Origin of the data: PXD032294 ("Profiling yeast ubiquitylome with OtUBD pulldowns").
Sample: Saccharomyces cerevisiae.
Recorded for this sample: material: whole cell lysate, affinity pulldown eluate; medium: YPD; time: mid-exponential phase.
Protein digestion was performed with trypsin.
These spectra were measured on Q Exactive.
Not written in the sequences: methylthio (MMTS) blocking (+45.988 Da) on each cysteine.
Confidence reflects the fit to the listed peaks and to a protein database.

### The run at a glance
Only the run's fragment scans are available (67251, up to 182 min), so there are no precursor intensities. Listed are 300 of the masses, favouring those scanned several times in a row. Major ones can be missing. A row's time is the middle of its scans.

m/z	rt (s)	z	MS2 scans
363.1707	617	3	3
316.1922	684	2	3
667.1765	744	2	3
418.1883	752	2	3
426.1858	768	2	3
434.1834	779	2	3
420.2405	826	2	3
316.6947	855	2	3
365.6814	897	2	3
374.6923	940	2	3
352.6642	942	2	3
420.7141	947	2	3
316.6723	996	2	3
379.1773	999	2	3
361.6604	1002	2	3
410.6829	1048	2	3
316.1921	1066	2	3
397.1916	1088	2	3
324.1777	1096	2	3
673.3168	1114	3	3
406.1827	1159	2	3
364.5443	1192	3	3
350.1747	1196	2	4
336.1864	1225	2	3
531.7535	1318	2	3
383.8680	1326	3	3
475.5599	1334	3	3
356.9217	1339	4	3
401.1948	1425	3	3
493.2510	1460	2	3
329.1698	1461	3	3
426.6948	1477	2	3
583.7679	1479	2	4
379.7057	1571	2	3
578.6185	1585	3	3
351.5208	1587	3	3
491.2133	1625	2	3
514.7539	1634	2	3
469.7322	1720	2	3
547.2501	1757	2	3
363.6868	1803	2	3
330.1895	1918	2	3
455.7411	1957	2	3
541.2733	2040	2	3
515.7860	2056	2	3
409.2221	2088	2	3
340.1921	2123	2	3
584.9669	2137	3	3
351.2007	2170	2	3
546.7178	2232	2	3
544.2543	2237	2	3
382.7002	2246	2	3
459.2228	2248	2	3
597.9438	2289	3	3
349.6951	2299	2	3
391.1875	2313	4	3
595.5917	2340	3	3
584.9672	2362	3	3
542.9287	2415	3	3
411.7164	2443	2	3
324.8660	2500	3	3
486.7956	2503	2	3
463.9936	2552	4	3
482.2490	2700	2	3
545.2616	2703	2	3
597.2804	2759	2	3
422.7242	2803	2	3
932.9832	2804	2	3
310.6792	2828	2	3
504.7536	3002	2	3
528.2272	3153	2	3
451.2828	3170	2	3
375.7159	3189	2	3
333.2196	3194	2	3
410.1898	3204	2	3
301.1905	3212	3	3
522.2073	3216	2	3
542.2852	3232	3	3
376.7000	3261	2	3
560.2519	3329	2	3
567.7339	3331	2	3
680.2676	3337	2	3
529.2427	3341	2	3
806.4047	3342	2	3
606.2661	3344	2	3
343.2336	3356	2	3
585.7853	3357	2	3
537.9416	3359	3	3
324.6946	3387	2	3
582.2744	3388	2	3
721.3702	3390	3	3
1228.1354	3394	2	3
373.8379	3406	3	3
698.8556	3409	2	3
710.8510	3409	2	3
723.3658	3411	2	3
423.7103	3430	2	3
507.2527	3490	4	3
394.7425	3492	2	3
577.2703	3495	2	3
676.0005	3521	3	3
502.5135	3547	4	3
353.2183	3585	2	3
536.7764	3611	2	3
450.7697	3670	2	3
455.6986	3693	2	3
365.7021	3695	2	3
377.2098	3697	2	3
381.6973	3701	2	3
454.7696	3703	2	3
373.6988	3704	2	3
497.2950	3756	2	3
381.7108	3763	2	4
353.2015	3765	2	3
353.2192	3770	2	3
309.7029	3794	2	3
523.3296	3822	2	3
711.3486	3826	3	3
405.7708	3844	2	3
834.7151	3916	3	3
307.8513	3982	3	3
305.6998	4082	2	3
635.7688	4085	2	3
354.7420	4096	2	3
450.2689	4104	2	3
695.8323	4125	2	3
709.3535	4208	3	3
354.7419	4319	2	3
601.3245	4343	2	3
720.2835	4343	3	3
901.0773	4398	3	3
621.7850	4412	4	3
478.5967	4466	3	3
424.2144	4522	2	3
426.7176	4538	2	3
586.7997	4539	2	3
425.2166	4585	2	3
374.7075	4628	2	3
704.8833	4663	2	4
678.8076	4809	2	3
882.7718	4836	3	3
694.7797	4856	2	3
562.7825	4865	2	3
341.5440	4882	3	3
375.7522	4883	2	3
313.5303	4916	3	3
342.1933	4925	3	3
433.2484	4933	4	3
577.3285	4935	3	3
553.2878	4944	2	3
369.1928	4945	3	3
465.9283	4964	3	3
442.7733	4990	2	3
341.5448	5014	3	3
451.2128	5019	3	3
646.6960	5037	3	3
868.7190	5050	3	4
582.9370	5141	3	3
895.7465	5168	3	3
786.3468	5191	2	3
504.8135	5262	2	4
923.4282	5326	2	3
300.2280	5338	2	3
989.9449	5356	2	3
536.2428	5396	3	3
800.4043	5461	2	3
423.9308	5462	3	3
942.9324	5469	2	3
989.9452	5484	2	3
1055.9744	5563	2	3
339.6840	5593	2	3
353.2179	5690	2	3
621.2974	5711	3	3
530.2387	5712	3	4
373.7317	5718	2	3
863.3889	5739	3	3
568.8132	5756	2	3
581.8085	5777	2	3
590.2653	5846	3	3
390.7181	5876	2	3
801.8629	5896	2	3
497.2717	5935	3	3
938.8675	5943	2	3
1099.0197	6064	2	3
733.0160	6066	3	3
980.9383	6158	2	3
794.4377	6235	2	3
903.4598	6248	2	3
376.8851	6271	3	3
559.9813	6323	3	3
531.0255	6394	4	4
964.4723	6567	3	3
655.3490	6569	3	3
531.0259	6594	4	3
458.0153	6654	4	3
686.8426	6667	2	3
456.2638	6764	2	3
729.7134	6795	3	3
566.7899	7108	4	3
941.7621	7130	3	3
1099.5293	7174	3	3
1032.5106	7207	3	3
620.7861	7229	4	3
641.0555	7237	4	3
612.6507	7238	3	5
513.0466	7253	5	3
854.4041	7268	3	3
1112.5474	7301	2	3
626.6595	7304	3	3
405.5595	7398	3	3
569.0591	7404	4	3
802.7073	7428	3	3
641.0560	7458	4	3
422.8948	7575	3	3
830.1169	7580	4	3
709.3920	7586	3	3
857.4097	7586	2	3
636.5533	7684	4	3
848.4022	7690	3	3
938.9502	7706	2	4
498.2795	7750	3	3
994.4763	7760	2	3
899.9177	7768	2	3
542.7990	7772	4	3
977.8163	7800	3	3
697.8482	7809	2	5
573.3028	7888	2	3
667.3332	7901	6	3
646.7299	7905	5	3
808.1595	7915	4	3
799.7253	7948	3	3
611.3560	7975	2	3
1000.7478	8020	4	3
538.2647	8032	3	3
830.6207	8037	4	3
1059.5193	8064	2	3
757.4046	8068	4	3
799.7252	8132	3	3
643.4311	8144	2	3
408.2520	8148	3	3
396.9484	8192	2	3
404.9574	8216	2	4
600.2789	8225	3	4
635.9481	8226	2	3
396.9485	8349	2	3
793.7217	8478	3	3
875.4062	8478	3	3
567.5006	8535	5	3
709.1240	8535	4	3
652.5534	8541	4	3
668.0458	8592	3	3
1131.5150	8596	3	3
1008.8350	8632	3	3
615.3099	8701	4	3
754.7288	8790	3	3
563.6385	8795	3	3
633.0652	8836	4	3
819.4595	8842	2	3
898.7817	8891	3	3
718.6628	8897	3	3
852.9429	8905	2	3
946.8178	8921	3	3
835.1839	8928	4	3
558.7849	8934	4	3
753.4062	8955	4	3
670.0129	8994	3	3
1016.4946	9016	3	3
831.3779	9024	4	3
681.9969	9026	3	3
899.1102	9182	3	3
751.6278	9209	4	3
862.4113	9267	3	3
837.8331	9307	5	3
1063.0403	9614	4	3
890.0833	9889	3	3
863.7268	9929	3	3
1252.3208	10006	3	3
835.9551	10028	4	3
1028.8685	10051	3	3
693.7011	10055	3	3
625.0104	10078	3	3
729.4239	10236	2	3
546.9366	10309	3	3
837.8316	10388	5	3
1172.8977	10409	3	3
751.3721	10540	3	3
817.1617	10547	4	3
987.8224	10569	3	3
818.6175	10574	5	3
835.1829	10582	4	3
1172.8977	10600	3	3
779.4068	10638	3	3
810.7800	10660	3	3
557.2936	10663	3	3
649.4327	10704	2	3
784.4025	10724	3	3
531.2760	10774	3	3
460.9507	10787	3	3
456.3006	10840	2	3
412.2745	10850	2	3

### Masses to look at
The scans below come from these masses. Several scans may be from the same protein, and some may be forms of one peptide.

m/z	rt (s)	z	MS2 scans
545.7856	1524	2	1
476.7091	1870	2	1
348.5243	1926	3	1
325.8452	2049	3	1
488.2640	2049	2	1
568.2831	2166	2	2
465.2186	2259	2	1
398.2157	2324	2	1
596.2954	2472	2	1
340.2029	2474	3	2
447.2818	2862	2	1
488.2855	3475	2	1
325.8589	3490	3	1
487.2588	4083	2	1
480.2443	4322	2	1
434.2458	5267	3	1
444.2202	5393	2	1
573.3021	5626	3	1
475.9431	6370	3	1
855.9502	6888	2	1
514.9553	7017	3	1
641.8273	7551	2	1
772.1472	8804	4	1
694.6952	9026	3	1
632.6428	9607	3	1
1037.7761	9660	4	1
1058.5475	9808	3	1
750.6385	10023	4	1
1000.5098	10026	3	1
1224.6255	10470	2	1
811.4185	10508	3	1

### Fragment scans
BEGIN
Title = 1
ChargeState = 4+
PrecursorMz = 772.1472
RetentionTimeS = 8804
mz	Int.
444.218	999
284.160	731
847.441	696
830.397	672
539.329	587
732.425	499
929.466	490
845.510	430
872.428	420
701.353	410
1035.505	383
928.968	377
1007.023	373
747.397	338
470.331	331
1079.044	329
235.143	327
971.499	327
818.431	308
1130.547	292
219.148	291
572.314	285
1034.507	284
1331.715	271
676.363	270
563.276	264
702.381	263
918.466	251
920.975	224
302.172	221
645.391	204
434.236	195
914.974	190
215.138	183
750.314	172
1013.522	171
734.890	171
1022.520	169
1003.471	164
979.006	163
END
Identified fragments: no ion series assigned
Interpretation: unassigned

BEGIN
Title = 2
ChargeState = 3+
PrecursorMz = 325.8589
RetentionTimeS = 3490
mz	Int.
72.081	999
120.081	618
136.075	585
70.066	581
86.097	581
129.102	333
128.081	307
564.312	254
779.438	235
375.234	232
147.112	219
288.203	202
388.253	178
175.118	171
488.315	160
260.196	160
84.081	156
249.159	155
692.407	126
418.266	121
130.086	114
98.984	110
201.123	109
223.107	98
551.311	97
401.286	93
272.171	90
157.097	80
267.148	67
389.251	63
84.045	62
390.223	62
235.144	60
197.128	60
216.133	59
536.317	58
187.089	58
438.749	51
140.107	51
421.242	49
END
Identified fragments:
175.118 → y1 +R
288.203 → y2 +L
564.312 → y4 +FE
692.407 → y5 +K
779.438 → y6 +S
390.223 → y6++
438.749 → y7++ +P
197.128 → b2 +VP
216.133 → SK internal
70.066 → imm P
72.081 → imm V
84.045 → imm E-H2O
84.081 → imm K-NH3
86.097 → imm L/I
120.081 → imm F
Interpretation: VPSKFELR
Certainty: 0.99

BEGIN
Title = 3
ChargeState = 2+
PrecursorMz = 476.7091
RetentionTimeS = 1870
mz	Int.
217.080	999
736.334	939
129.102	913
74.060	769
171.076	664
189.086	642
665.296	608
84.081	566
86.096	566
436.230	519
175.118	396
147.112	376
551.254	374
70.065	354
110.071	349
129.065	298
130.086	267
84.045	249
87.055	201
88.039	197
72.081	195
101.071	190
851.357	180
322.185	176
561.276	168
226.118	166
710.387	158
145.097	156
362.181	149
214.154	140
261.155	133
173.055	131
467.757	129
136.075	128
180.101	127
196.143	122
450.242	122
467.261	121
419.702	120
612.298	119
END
Identified fragments:
175.118 → y1 +R
322.185 → y2 +F
436.230 → y3 +N
551.254 → y4 +D
665.296 → y5 +N
736.334 → y6 +A
851.357 → y7 +D
217.080 → b2 +TD
74.060 → a1
189.086 → a2
87.055 → imm N
88.039 → imm D
Interpretation: TDANDNFR
Certainty: 0.99

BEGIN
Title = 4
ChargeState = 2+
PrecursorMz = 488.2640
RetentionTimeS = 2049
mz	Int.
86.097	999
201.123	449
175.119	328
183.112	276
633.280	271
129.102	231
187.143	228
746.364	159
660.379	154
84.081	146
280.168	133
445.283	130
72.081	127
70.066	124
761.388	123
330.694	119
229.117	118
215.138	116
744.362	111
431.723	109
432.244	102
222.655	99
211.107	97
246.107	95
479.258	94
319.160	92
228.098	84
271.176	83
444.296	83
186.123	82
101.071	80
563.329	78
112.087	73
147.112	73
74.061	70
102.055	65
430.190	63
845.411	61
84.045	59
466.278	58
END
Identified fragments:
175.119 → y1 +R
280.168 → y4++ +DIR
761.388 → y6 +SD
431.723 → y7++ +T
215.138 → b2 +LT
744.362 → y6-NH3
845.411 → y7-NH3
187.143 → a2
479.258 → parent-H2O++
74.061 → imm T
86.097 → imm L/I
112.087 → imm R-NH3
Interpretation: LTSDDIRR
Certainty: 0.99

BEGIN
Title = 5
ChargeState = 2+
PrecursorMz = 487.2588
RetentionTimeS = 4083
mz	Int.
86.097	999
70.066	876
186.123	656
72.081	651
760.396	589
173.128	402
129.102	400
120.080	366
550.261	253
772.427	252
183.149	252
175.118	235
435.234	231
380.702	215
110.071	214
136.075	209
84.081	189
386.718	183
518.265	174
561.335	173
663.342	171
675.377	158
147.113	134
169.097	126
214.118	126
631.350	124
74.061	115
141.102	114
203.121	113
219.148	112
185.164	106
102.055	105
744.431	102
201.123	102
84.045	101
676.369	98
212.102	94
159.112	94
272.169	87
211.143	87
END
Identified fragments:
175.118 → y1 +R
272.169 → y2 +P
435.234 → y3 +Y
550.261 → y4 +D
663.342 → y5 +I
760.396 → y6 +P
380.702 → y6++
214.118 → b2 +NV
186.123 → a2
183.149 → PI-CO internal
211.143 → PI internal
70.066 → imm P
72.081 → imm V
86.097 → imm L/I
136.075 → imm Y
Interpretation: NVPIDYPR
Certainty: 0.99

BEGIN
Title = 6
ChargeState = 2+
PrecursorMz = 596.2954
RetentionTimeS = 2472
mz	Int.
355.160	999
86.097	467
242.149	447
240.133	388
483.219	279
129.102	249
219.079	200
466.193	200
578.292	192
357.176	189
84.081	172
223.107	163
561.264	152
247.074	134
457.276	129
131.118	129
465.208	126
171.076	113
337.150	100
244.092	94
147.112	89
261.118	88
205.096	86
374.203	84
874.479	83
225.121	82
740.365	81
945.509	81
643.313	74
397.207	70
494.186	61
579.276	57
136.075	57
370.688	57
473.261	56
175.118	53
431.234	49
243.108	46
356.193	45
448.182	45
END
Identified fragments:
147.112 → y1 +K
457.276 → y5
874.479 → y9
945.509 → y10 +A
473.261 → y10++
247.074 → b2 +DM
129.102 → y1-H2O
219.079 → a2
84.081 → imm K-NH3
Interpretation: DMAGTMKPAAAK
Certainty: 0.90

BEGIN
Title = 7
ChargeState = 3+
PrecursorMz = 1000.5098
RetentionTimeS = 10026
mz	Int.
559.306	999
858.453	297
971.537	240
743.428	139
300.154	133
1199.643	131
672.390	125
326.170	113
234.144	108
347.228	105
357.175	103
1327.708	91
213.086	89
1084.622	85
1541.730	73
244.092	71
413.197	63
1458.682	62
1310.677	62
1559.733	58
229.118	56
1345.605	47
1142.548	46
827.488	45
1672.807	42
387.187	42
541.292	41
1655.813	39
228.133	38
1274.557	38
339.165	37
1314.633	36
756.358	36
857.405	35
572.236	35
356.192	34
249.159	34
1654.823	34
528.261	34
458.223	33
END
Identified fragments:
234.144 → y2 +SK
347.228 → y3 +I
559.306 → y5 +PD
672.390 → y6 +I
743.428 → y7 +A
858.453 → y8 +D
971.537 → y9 +L
1084.622 → y10 +L
1199.643 → y11 +D
1327.708 → y12 +Q
300.154 → b3 +AID
387.187 → b4 +S
1345.605 → b13
1458.682 → b14 +L
1559.733 → b15 +T
1672.807 → b16 +I
541.292 → y5-H2O
1310.677 → y12-NH3
1541.730 → b15-H2O
213.086 → PD internal
229.118 → ID internal
244.092 → QD internal
326.170 → IPD internal
357.175 → IQD internal
458.223 → TIQD internal
Interpretation: AIDSSQTAGYHVDLTIQDLLDAIPDISK
Certainty: 0.99

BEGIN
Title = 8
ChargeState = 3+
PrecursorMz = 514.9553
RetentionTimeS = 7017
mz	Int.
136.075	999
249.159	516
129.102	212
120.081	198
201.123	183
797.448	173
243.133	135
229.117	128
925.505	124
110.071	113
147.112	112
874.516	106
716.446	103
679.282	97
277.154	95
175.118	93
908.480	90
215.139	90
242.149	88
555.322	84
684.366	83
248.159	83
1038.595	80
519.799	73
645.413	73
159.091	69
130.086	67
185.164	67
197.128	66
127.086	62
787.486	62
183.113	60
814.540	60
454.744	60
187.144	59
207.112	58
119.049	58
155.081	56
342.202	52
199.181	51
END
Identified fragments:
147.112 → y1 +K
248.159 → y2 +T
555.322 → y5 +HAV
684.366 → y6 +E
797.448 → y7 +L
925.505 → y8 +Q
1038.595 → y9 +I
519.799 → y9++
277.154 → b2 +YL
129.102 → y1-H2O
130.086 → y1-NH3
201.123 → y4-NH3++
908.480 → y8-NH3
454.744 → y8-NH3++
249.159 → a2
215.139 → LE-CO internal
229.117 → EV internal
242.149 → IQ internal
243.133 → LE internal
342.202 → LEV internal
110.071 → imm H
136.075 → imm Y
Interpretation: YLEVIQLEHAVTK
Certainty: 0.99

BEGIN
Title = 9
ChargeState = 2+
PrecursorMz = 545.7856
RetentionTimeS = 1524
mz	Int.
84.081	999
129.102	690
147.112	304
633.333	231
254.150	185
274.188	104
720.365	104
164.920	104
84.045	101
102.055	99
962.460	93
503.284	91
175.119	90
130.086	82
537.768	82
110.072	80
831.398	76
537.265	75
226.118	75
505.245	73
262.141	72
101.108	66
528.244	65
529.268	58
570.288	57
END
Identified fragments:
147.112 → y1 +K
633.333 → y5
720.365 → y6 +S
962.460 → y8 +NQ
129.102 → y1-H2O
130.086 → y1-NH3
831.398 → y7-NH3
226.118 → b2-NH3
101.108 → a1
537.265 → parent-NH3++
84.045 → imm Q-NH3
84.081 → imm K-NH3
537.768 → parent-NH3++ M+1
Interpretation: KNQSPQNFK
Certainty: 0.99

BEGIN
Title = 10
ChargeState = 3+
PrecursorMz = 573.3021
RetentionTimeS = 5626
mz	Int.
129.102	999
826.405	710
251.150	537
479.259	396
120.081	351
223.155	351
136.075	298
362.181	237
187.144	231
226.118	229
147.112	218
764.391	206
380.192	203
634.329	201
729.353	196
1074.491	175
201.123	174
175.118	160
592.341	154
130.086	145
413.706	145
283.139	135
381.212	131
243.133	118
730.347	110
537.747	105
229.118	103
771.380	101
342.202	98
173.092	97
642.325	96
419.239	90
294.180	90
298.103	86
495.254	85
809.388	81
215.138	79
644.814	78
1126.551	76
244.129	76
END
Identified fragments:
147.112 → y1 +K
294.180 → y2 +F
381.212 → y3 +S
495.254 → y4 +N
642.325 → y5 +F
729.353 → y6 +S
826.405 → y7 +P
413.706 → y7++
1126.551 → y10 +GDK
251.150 → b2 +HL
380.192 → b3 +E
479.259 → b4 +V
592.341 → b5 +I
764.391 → b7 +GD
129.102 → y1-H2O
130.086 → y1-NH3
809.388 → y7-NH3
362.181 → b3-H2O
223.155 → a2
201.123 → EV-CO internal
215.138 → LE-CO internal
229.118 → EV internal
243.133 → LE internal
244.129 → DK internal
342.202 → LEV internal
120.081 → imm F
Interpretation: HLEVIGDKPSFNSFK
Certainty: 0.99

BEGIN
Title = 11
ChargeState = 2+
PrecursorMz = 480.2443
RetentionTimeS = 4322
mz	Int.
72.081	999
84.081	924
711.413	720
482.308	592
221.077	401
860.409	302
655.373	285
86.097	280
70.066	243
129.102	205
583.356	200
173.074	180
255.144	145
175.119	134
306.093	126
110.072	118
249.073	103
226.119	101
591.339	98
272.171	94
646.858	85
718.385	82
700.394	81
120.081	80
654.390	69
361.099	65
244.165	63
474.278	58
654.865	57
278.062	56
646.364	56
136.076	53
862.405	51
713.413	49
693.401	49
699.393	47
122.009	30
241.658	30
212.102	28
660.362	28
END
Identified fragments:
175.119 → y1 +R
272.171 → y2 +P
482.308 → y4 +PL
241.658 → y4++
583.356 → y5 +T
654.390 → y6 +A
711.413 → y7 +G
860.409 → y8 +C
249.073 → b2 +VC
306.093 → b3 +G
255.144 → y2-NH3
693.401 → y7-H2O
221.077 → a2
278.062 → CGA internal
70.066 → imm P
72.081 → imm V
86.097 → imm L/I
Interpretation: VCGATPLPR
Certainty: 0.99

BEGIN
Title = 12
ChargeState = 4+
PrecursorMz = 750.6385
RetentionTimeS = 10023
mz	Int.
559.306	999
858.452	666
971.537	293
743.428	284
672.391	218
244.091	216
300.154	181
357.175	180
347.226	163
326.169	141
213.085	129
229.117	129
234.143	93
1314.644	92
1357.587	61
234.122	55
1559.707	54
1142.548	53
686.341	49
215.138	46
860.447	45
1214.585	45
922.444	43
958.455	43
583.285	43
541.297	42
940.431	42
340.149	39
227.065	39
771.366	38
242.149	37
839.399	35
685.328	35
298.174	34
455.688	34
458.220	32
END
Same neutral mass as scan 7, at another charge and at about the same time. Recurring here: scan 7's b15, y2, y3, y5, y6, y7, y8 and y9.
Identified fragments:
234.143 → y2 +SK
347.226 → y3 +I
559.306 → y5 +PD
672.391 → y6 +I
743.428 → y7 +A
858.452 → y8 +D
971.537 → y9 +L
300.154 → b3 +AID
1559.707 → b15
958.455 → b18++ +IQD
541.297 → y5-H2O
771.366 → b15-H2O++
213.085 → PD internal
215.138 → LT internal
229.117 → ID internal
242.149 → IQ internal
244.091 → QD internal
326.169 → IPD internal
357.175 → IQD internal
458.220 → TIQD internal
Interpretation: AIDSSQTAGYHVDLTIQDLLDAIPDISK
Certainty: 0.90

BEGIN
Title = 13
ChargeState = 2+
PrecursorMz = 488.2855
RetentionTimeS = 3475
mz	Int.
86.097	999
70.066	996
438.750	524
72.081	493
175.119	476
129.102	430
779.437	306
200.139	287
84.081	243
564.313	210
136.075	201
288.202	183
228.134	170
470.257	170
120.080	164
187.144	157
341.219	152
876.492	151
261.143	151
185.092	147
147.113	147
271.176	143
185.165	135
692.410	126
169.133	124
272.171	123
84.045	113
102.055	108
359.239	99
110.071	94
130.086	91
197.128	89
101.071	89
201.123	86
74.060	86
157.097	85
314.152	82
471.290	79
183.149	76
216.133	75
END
Same neutral mass as scan 2, at another charge and at about the same time. Shared peaks include scan 2's b2, y1, y2, y4, y5, y6 and y7++.
Identified fragments:
175.119 → y1 +R
288.202 → y2 +L
564.313 → y4 +FE
692.410 → y5 +K
779.437 → y6 +S
876.492 → y7 +P
438.750 → y7++
197.128 → b2 +VP
271.176 → y2-NH3
169.133 → a2
157.097 → PS-CO internal
185.092 → PS internal
216.133 → SK internal
70.066 → imm P
72.081 → imm V
84.045 → imm E-H2O
84.081 → imm K-NH3
86.097 → imm L/I
102.055 → imm E
120.080 → imm F
Interpretation: VPSKFELR
Certainty: 0.99

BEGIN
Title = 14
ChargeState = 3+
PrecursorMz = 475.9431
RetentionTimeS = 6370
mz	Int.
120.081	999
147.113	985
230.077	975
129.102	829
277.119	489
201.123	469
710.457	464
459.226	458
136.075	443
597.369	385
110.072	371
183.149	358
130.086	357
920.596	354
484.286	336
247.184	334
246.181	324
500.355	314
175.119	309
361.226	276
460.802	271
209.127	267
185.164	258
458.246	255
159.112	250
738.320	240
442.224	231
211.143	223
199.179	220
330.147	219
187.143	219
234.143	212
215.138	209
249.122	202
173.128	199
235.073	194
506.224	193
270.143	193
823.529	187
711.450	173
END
Identified fragments:
147.113 → y1 +K
246.181 → y2 +V
484.286 → y4 +HT
597.369 → y5 +L
710.457 → y6 +I
823.529 → y7 +I
920.596 → y8 +P
460.802 → y8++
235.073 → b2 +M[Oxidation]S
506.224 → b5 +SLA
129.102 → y1-H2O
130.086 → y1-NH3
110.072 → imm H
Interpretation: M[Oxidation]SSLAPIILHTVK
Certainty: 0.99

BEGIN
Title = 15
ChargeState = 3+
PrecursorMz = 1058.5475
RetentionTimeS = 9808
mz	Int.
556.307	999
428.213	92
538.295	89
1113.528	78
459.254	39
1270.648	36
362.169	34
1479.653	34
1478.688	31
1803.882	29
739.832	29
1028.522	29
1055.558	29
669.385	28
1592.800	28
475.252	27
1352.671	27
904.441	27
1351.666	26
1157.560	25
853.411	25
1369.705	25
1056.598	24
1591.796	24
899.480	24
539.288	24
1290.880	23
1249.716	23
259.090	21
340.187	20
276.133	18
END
Identified fragments:
459.254 → y4
556.307 → y5 +P
669.385 → y6 +L
899.480 → y8 +ET
1028.522 → y9 +E
1157.560 → y10 +E
1270.648 → y11 +L
1369.705 → y12 +V
362.169 → b3 +DVF
475.252 → b4 +I
904.441 → b8
739.832 → b14++
1803.882 → b17 +LLV
538.295 → y5-H2O
259.090 → EE internal
Interpretation: DVFIKDGESVDASDLLVVLEEETLPPSQK via the M+1 peak
Certainty: 0.90

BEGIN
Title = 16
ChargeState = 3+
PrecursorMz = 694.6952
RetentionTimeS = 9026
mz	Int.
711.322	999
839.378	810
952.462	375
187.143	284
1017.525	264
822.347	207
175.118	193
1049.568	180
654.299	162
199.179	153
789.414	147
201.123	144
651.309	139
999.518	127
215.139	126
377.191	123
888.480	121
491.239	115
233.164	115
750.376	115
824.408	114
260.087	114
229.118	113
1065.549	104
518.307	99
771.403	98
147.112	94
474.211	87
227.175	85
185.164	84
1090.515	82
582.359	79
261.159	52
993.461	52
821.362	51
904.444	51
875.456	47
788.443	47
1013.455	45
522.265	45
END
Identified fragments:
175.118 → y1 +R
377.191 → y3 +MA
491.239 → y4 +N
654.299 → y5 +Y
711.322 → y6 +G
839.378 → y7 +Q
952.462 → y8 +I
1065.549 → y9 +I
227.175 → b2 +LI
789.414 → b8
888.480 → b9 +V
1017.525 → b10 +E
474.211 → y4-NH3
822.347 → y7-NH3
771.403 → b8-H2O
999.518 → b10-H2O
199.179 → a2
201.123 → IS internal
229.118 → VE internal
Interpretation: LISM[Oxidation]GLSAVEIIQGYNMAR
Certainty: 0.99

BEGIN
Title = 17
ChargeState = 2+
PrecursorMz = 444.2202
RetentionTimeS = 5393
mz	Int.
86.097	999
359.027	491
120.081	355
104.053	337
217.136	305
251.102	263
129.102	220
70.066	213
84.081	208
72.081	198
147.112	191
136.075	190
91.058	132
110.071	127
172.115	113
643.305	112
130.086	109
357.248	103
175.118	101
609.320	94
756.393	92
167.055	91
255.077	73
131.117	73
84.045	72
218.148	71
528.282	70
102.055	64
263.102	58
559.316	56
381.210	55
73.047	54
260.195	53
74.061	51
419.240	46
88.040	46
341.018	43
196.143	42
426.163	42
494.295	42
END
Identified fragments:
147.112 → y1 +K
218.148 → y2 +A
381.210 → y3 +Y
528.282 → y4 +F
643.305 → y5 +D
756.393 → y6 +L
129.102 → y1-H2O
130.086 → y1-NH3
217.136 → a2
263.102 → DF internal
426.163 → DFY internal
84.081 → imm K-NH3
86.097 → imm L/I
88.040 → imm D
104.053 → imm M
120.081 → imm F
136.075 → imm Y
Interpretation: MLDFYAK
Certainty: 0.99

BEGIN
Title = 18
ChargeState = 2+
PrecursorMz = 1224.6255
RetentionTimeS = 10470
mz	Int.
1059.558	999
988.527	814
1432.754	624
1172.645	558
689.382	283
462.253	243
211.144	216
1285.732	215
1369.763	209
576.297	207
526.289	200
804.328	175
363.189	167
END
Identified fragments:
363.189 → y3 +SEK
462.253 → y4 +V
576.297 → y5 +N
689.382 → y6 +L
988.527 → y9 +GEL
1059.558 → y10 +A
1172.645 → y11 +L
1285.732 → y12 +I
1432.754 → y13 +M[Oxidation]
Interpretation: IDMGDGTNLVM[Oxidation]ILAGELLNVSEK
Certainty: 0.70
Next best: IDM[Oxidation]GDGTNLVMILAGELLNVSEK, probability 0.15
The site of the modification is ambiguous.

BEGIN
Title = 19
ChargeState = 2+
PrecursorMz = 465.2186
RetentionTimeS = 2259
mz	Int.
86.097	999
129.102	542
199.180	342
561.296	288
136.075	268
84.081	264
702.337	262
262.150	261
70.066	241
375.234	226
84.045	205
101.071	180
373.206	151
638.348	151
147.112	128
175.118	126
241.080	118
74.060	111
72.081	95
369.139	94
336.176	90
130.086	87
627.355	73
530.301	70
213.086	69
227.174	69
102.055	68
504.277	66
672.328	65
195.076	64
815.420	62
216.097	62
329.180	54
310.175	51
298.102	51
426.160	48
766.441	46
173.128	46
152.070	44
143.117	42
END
Identified fragments:
175.118 → y1 +R
262.150 → y2 +S
375.234 → y3 +I
504.277 → y4 +E
561.296 → y5 +G
241.080 → b2 +[Gln->pyro-Glu]-QE
369.139 → b3 +Q
426.160 → b4 +G
672.328 → y6-NH3
336.176 → y6-H2O++
84.045 → a1
213.086 → a2
86.097 → imm L/I
101.071 → imm Q
102.055 → imm E
Interpretation: [Gln->pyro-Glu]-QEQGEISR
Certainty: 0.99

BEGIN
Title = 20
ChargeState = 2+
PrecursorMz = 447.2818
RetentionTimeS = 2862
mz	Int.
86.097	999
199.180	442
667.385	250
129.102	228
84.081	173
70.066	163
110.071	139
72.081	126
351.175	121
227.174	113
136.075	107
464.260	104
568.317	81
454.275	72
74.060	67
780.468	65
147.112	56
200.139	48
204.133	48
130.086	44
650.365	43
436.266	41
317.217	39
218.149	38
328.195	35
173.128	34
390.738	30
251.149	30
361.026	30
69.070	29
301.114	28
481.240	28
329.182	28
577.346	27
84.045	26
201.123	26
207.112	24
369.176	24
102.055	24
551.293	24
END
Identified fragments:
147.112 → y1 +K
204.133 → y2 +G
317.217 → y3 +L
454.275 → y4 +H
568.317 → y5 +N
667.385 → y6 +V
780.468 → y7 +I
390.738 → y7++
227.174 → b2 +II
577.346 → b5 +VNH
129.102 → y1-H2O
130.086 → y1-NH3
436.266 → y4-H2O
551.293 → y5-NH3
650.365 → y6-NH3
199.180 → a2
251.149 → HL internal
351.175 → VNH internal
464.260 → IVNH internal
72.081 → imm V
84.081 → imm K-NH3
86.097 → imm L/I
110.071 → imm H
Interpretation: IIVNHLGK
Certainty: 0.99

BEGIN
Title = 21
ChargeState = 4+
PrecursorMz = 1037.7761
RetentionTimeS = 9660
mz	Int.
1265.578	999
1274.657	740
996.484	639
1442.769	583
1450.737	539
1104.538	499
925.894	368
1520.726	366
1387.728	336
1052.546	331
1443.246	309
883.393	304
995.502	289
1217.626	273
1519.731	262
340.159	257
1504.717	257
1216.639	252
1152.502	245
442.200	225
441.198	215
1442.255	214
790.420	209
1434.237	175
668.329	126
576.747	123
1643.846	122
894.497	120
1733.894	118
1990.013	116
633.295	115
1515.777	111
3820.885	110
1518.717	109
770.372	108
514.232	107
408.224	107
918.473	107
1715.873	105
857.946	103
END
Identified fragments:
790.420 → y6
918.473 → y7 +Q
1104.538 → y9 +GE
1217.626 → y10 +L
1274.657 → y11 +G
1387.728 → y12 +L
1515.777 → y13 +Q
1643.846 → y14 +Q
857.946 → y15++ +A
1990.013 → y17 +FQ
995.502 → y17++
1442.255 → y26++
1152.502 → b10
576.747 → b10++
1265.578 → b11 +I
633.295 → b11++
340.159 → PGGQ internal
441.198 → DPEV internal
1442.769 → y26++ M+1
Interpretation: GPDPEVYQHEIPGGQLTNLLFQAQQLGLGEQWAETKR
Certainty: 0.90

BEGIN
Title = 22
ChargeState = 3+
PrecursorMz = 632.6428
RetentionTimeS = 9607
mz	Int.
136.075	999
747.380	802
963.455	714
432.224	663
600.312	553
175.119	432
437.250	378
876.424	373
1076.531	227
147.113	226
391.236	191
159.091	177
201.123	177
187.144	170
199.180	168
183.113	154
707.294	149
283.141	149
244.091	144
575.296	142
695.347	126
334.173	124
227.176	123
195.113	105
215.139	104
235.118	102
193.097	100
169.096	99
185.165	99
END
Identified fragments:
175.119 → y1 +R
437.250 → y3 +YV
600.312 → y4 +Y
747.380 → y5 +F
876.424 → y6 +E
963.455 → y7 +S
1076.531 → y8 +L
707.294 → b6
183.113 → LS-H2O internal
199.180 → IL-CO internal
201.123 → LS internal
227.176 → IL internal
244.091 → NE internal
136.075 → imm Y
Interpretation: YNSVNEILSEFYYVR
Certainty: 0.99

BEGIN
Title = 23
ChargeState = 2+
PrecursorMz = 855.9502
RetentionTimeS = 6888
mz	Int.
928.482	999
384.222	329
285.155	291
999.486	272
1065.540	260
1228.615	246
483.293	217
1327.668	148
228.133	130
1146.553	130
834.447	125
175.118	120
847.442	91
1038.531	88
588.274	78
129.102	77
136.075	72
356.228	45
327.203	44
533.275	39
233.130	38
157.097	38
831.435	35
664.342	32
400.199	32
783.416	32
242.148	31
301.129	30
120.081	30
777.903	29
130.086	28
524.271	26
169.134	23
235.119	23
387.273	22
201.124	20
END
Identified fragments: no ion series assigned
Interpretation: unassigned

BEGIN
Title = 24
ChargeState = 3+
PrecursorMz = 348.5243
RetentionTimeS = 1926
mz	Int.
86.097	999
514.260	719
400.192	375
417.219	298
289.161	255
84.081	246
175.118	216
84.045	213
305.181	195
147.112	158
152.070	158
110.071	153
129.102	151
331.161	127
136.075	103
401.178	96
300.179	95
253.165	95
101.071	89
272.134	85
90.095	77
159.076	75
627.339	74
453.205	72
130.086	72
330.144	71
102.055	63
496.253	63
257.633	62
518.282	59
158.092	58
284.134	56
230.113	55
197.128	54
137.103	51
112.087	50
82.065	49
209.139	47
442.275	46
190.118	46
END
Identified fragments:
175.118 → y1 +R
289.161 → y2 +N
417.219 → y3 +Q
514.260 → b4
257.633 → b4++
627.339 → b5 +L
158.092 → y1-NH3
272.134 → y2-NH3
400.192 → y3-NH3
253.165 → b2-NH3
496.253 → b4-H2O
401.178 → RED internal
84.045 → imm E-H2O
86.097 → imm L/I
101.071 → imm Q
102.055 → imm E
112.087 → imm R-NH3
Interpretation: IREDLQNR
Certainty: 0.99

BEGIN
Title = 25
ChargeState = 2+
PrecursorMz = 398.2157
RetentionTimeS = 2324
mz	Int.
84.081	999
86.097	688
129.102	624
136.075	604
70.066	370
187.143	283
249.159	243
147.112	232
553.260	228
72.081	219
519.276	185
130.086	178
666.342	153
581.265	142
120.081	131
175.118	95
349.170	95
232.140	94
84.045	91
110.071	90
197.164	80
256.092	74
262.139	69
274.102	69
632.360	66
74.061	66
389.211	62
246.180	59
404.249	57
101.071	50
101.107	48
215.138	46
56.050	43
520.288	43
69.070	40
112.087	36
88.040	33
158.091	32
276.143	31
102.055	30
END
Identified fragments:
147.112 → y1 +K
246.180 → y2 +V
404.249 → y4 +SA
519.276 → y5 +D
632.360 → y6 +I
129.102 → y1-H2O
130.086 → y1-NH3
249.159 → a2
389.211 → parent-H2O++
256.092 → DSA-H2O internal
274.102 → DSA internal
72.081 → imm V
84.081 → imm K-NH3
86.097 → imm L/I
88.040 → imm D
101.107 → imm K
136.075 → imm Y
Interpretation: YIDSAVK
Certainty: 0.99

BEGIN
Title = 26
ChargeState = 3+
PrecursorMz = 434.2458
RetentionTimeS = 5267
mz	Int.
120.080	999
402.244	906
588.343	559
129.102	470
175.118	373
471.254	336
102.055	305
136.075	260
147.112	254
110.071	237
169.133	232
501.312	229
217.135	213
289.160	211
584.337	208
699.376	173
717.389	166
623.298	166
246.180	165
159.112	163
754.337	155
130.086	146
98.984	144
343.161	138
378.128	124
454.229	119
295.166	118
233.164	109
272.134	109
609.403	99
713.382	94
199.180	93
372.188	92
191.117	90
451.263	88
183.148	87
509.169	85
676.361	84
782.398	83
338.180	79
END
Identified fragments:
175.118 → y1 +R
289.160 → y2 +N
402.244 → y3 +L
501.312 → y4 +V
588.343 → y5 +S
717.389 → y6 +E
372.188 → b3 +KNE
471.254 → b4 +V
584.337 → b5 +L
713.382 → b6 +E
272.134 → y2-NH3
699.376 → y6-H2O
454.229 → b4-NH3
782.398 → b7-H2O
343.161 → NEV internal
102.055 → imm E
Interpretation: KNEVLESVLNR
Certainty: 0.99

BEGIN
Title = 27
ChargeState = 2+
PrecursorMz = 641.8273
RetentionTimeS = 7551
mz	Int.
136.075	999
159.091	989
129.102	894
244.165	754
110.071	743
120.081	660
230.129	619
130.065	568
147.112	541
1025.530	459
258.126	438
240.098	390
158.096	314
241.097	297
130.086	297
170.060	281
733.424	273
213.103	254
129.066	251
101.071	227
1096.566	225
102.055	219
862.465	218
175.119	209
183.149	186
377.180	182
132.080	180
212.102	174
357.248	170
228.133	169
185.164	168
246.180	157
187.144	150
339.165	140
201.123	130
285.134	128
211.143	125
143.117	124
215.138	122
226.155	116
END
Identified fragments:
147.112 → y1 +K
244.165 → y2 +P
357.248 → y3 +L
733.424 → y6 +TFQ
862.465 → y7 +E
1025.530 → y8 +Y
1096.566 → y9 +A
258.126 → b2 +WA
129.102 → y1-H2O
130.086 → y1-NH3
226.155 → y2-H2O
230.129 → a2
183.149 → LP-CO internal
211.143 → LP internal
377.180 → TFQ internal
101.071 → imm Q
102.055 → imm E
120.081 → imm F
136.075 → imm Y
159.091 → imm W
Interpretation: WAYETFQLPK
Certainty: 0.99

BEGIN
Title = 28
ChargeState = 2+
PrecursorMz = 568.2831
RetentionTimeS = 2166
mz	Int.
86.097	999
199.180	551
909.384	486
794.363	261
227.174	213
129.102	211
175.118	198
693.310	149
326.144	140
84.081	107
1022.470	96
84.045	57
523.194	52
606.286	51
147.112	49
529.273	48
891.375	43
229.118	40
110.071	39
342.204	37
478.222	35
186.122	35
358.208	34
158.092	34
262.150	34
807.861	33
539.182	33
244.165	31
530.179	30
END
Identified fragments:
175.118 → y1 +R
262.150 → y2 +S
478.222 → y4 +SE
606.286 → y5 +Q
693.310 → y6 +S
794.363 → y7 +T
909.384 → y8 +D
1022.470 → y9 +L
227.174 → b2 +IL
342.204 → b3 +D
158.092 → y1-NH3
891.375 → y8-H2O
199.180 → a2
229.118 → LD internal
84.045 → imm E-H2O
86.097 → imm L/I
Interpretation: ILDTSQSESR
Certainty: 0.99

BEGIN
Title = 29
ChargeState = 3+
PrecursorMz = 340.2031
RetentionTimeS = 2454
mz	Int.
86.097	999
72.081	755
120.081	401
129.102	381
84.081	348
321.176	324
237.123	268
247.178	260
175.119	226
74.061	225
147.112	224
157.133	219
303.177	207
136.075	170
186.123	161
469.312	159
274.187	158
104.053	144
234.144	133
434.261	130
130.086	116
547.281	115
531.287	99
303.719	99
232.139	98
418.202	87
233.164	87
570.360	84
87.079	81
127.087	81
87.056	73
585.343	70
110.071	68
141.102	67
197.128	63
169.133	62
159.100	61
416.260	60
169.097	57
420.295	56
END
Identified fragments:
147.112 → y1 +K
74.061 → y1++
234.144 → y2 +S
321.176 → y3 +S
434.261 → y4 +I
585.343 → b5
129.102 → y1-H2O
130.086 → y1-NH3
197.128 → b2-CH4SO
72.081 → imm V
84.081 → imm K-NH3
86.097 → imm L/I
104.053 → imm M
Interpretation: M[Oxidation]IKPVISSK
Certainty: 0.98

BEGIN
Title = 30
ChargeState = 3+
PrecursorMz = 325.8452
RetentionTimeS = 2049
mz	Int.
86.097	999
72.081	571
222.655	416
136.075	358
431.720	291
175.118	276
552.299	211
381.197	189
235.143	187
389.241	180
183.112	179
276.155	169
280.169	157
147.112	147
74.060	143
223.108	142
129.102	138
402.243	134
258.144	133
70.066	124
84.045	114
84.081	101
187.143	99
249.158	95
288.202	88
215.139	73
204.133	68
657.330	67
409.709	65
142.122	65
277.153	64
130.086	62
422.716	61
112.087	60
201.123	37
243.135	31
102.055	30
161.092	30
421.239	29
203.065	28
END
The same neutral mass as scan 4, at another charge and at about the same time. The peaks in common include scan 4's b2, y1, y4++ and y7++.
Identified fragments:
175.118 → y1 +R
222.655 → y3++ +IR
280.169 → y4++ +D
381.197 → y6++ +SD
431.720 → y7++ +T
215.139 → b2 +LT
657.330 → y5-NH3
422.716 → y7-H2O++
187.143 → a2
203.065 → SD internal
74.060 → imm T
86.097 → imm L/I
112.087 → imm R-NH3
Interpretation: LTSDDIRR
Certainty: 0.99

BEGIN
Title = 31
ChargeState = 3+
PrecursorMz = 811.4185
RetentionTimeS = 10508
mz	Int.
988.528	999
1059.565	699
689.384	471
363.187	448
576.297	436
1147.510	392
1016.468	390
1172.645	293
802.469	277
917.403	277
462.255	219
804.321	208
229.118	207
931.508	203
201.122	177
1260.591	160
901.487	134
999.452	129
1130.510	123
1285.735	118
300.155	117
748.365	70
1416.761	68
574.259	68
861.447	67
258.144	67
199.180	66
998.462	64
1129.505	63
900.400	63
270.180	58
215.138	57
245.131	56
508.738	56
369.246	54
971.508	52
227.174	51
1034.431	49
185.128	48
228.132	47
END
Identified fragments:
363.187 → y3 +SEK
462.255 → y4 +V
576.297 → y5 +N
689.384 → y6 +L
802.469 → y7 +L
931.508 → y8 +E
988.528 → y9 +G
1059.565 → y10 +A
1172.645 → y11 +L
1285.735 → y12 +I
1416.761 → y13 +M
229.118 → b2 +ID
804.321 → b8
917.403 → b9 +L
1016.468 → b10 +V
1147.510 → b11 +M
1260.591 → b12 +I
258.144 → y2-H2O
971.508 → y9-NH3
998.462 → b10-H2O
999.452 → b10-NH3
1129.505 → b11-H2O
201.122 → a2
185.128 → LA internal
199.180 → IL-CO internal
227.174 → IL internal
228.132 → NL internal
245.131 → MI internal
300.155 → GEL internal
Interpretation: IDMGDGTNLVMILAGELLNVSEK
Certainty: 0.99

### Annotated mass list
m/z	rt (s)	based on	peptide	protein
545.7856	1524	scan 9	KNQSPQNFK	LSM12
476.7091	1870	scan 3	TDANDNFR	CSI2
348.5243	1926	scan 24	IREDLQNR	PYC2 (or a close relative)
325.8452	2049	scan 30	LTSDDIRR	PYC2
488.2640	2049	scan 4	LTSDDIRR	PYC2
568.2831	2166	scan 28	ILDTSQSESR	SNU114
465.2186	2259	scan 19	[Gln->pyro-Glu]-QEQGEISR	CCT8
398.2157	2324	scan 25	YIDSAVK	SHM1
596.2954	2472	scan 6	DMAGTMKPAAAK	PYC2 (or a close relative)
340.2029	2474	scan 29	M[Oxidation]IKPVISSK	CCT8
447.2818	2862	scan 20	IIVNHLGK	CCT8
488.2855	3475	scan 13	VPSKFELR	CCT8
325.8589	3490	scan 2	VPSKFELR	CCT8
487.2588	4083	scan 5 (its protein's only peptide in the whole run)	NVPIDYPR	BCH2 (rests on one peptide)
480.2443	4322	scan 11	VCGATPLPR	CCT8
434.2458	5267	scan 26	KNEVLESVLNR	PDC2
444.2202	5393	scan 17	MLDFYAK	RNT1
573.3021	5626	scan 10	HLEVIGDKPSFNSFK	LSM12
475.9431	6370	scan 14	M[Oxidation]SSLAPIILHTVK	APL6
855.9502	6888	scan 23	unlabelled	-
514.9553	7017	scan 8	YLEVIQLEHAVTK	RNT1
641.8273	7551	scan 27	WAYETFQLPK	PDC2
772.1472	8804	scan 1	unlabelled	-
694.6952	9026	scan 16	LISM[Oxidation]GLSAVEIIQGYNMAR	CCT8
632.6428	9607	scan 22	YNSVNEILSEFYYVR	TOP2
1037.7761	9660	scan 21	GPDPEVYQHEIPGGQLTNLLFQAQQLGLGEQWAETKR	PYC2 (or a close relative)
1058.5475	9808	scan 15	DVFIKDGESVDASDLLVVLEEETLPPSQK via the M+1 peak	PYC2
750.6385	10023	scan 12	AIDSSQTAGYHVDLTIQDLLDAIPDISK	ASP1
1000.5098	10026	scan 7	AIDSSQTAGYHVDLTIQDLLDAIPDISK	ASP1
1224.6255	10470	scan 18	IDMGDGTNLVM[Oxidation]ILAGELLNVSEK (site uncertain)	CCT8
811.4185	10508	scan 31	IDMGDGTNLVMILAGELLNVSEK	CCT8

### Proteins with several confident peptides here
- Scans 2, 11, 13, 16, 18, 19, 20, 29 and 31: 7 peptides of T-complex protein 1 subunit theta (CCT8, P47079). These scans cover residues 54-61, 94-135, 162-170, 323-330, 335-343 and 373-380 of its 568 residues.
- Scans 4, 6, 15, 21, 24 and 30: 5 peptides of Pyruvate carboxylase 2 (PYC2, P32327). These scans cover residues 736-747, 847-883, 917-924, 982-989 and 1151-1179 of its 1180 residues. 3 of the peptides could also come from a close relative.
- Scans 8 and 17: 2 peptides of Ribonuclease 3 (RNT1, Q02555). These scans cover residues 46-58 and 437-443 of its 471 residues.
- Scans 9 and 10: 2 peptides of Protein LSM12 (LSM12, P38828). These scans cover residues 44-52 and 61-75 of its 187 residues.
- Scans 26 and 27: 2 peptides of Protein PDC2 (PDC2, P32896). These scans cover residues 28-37 and 429-439 of its 925 residues.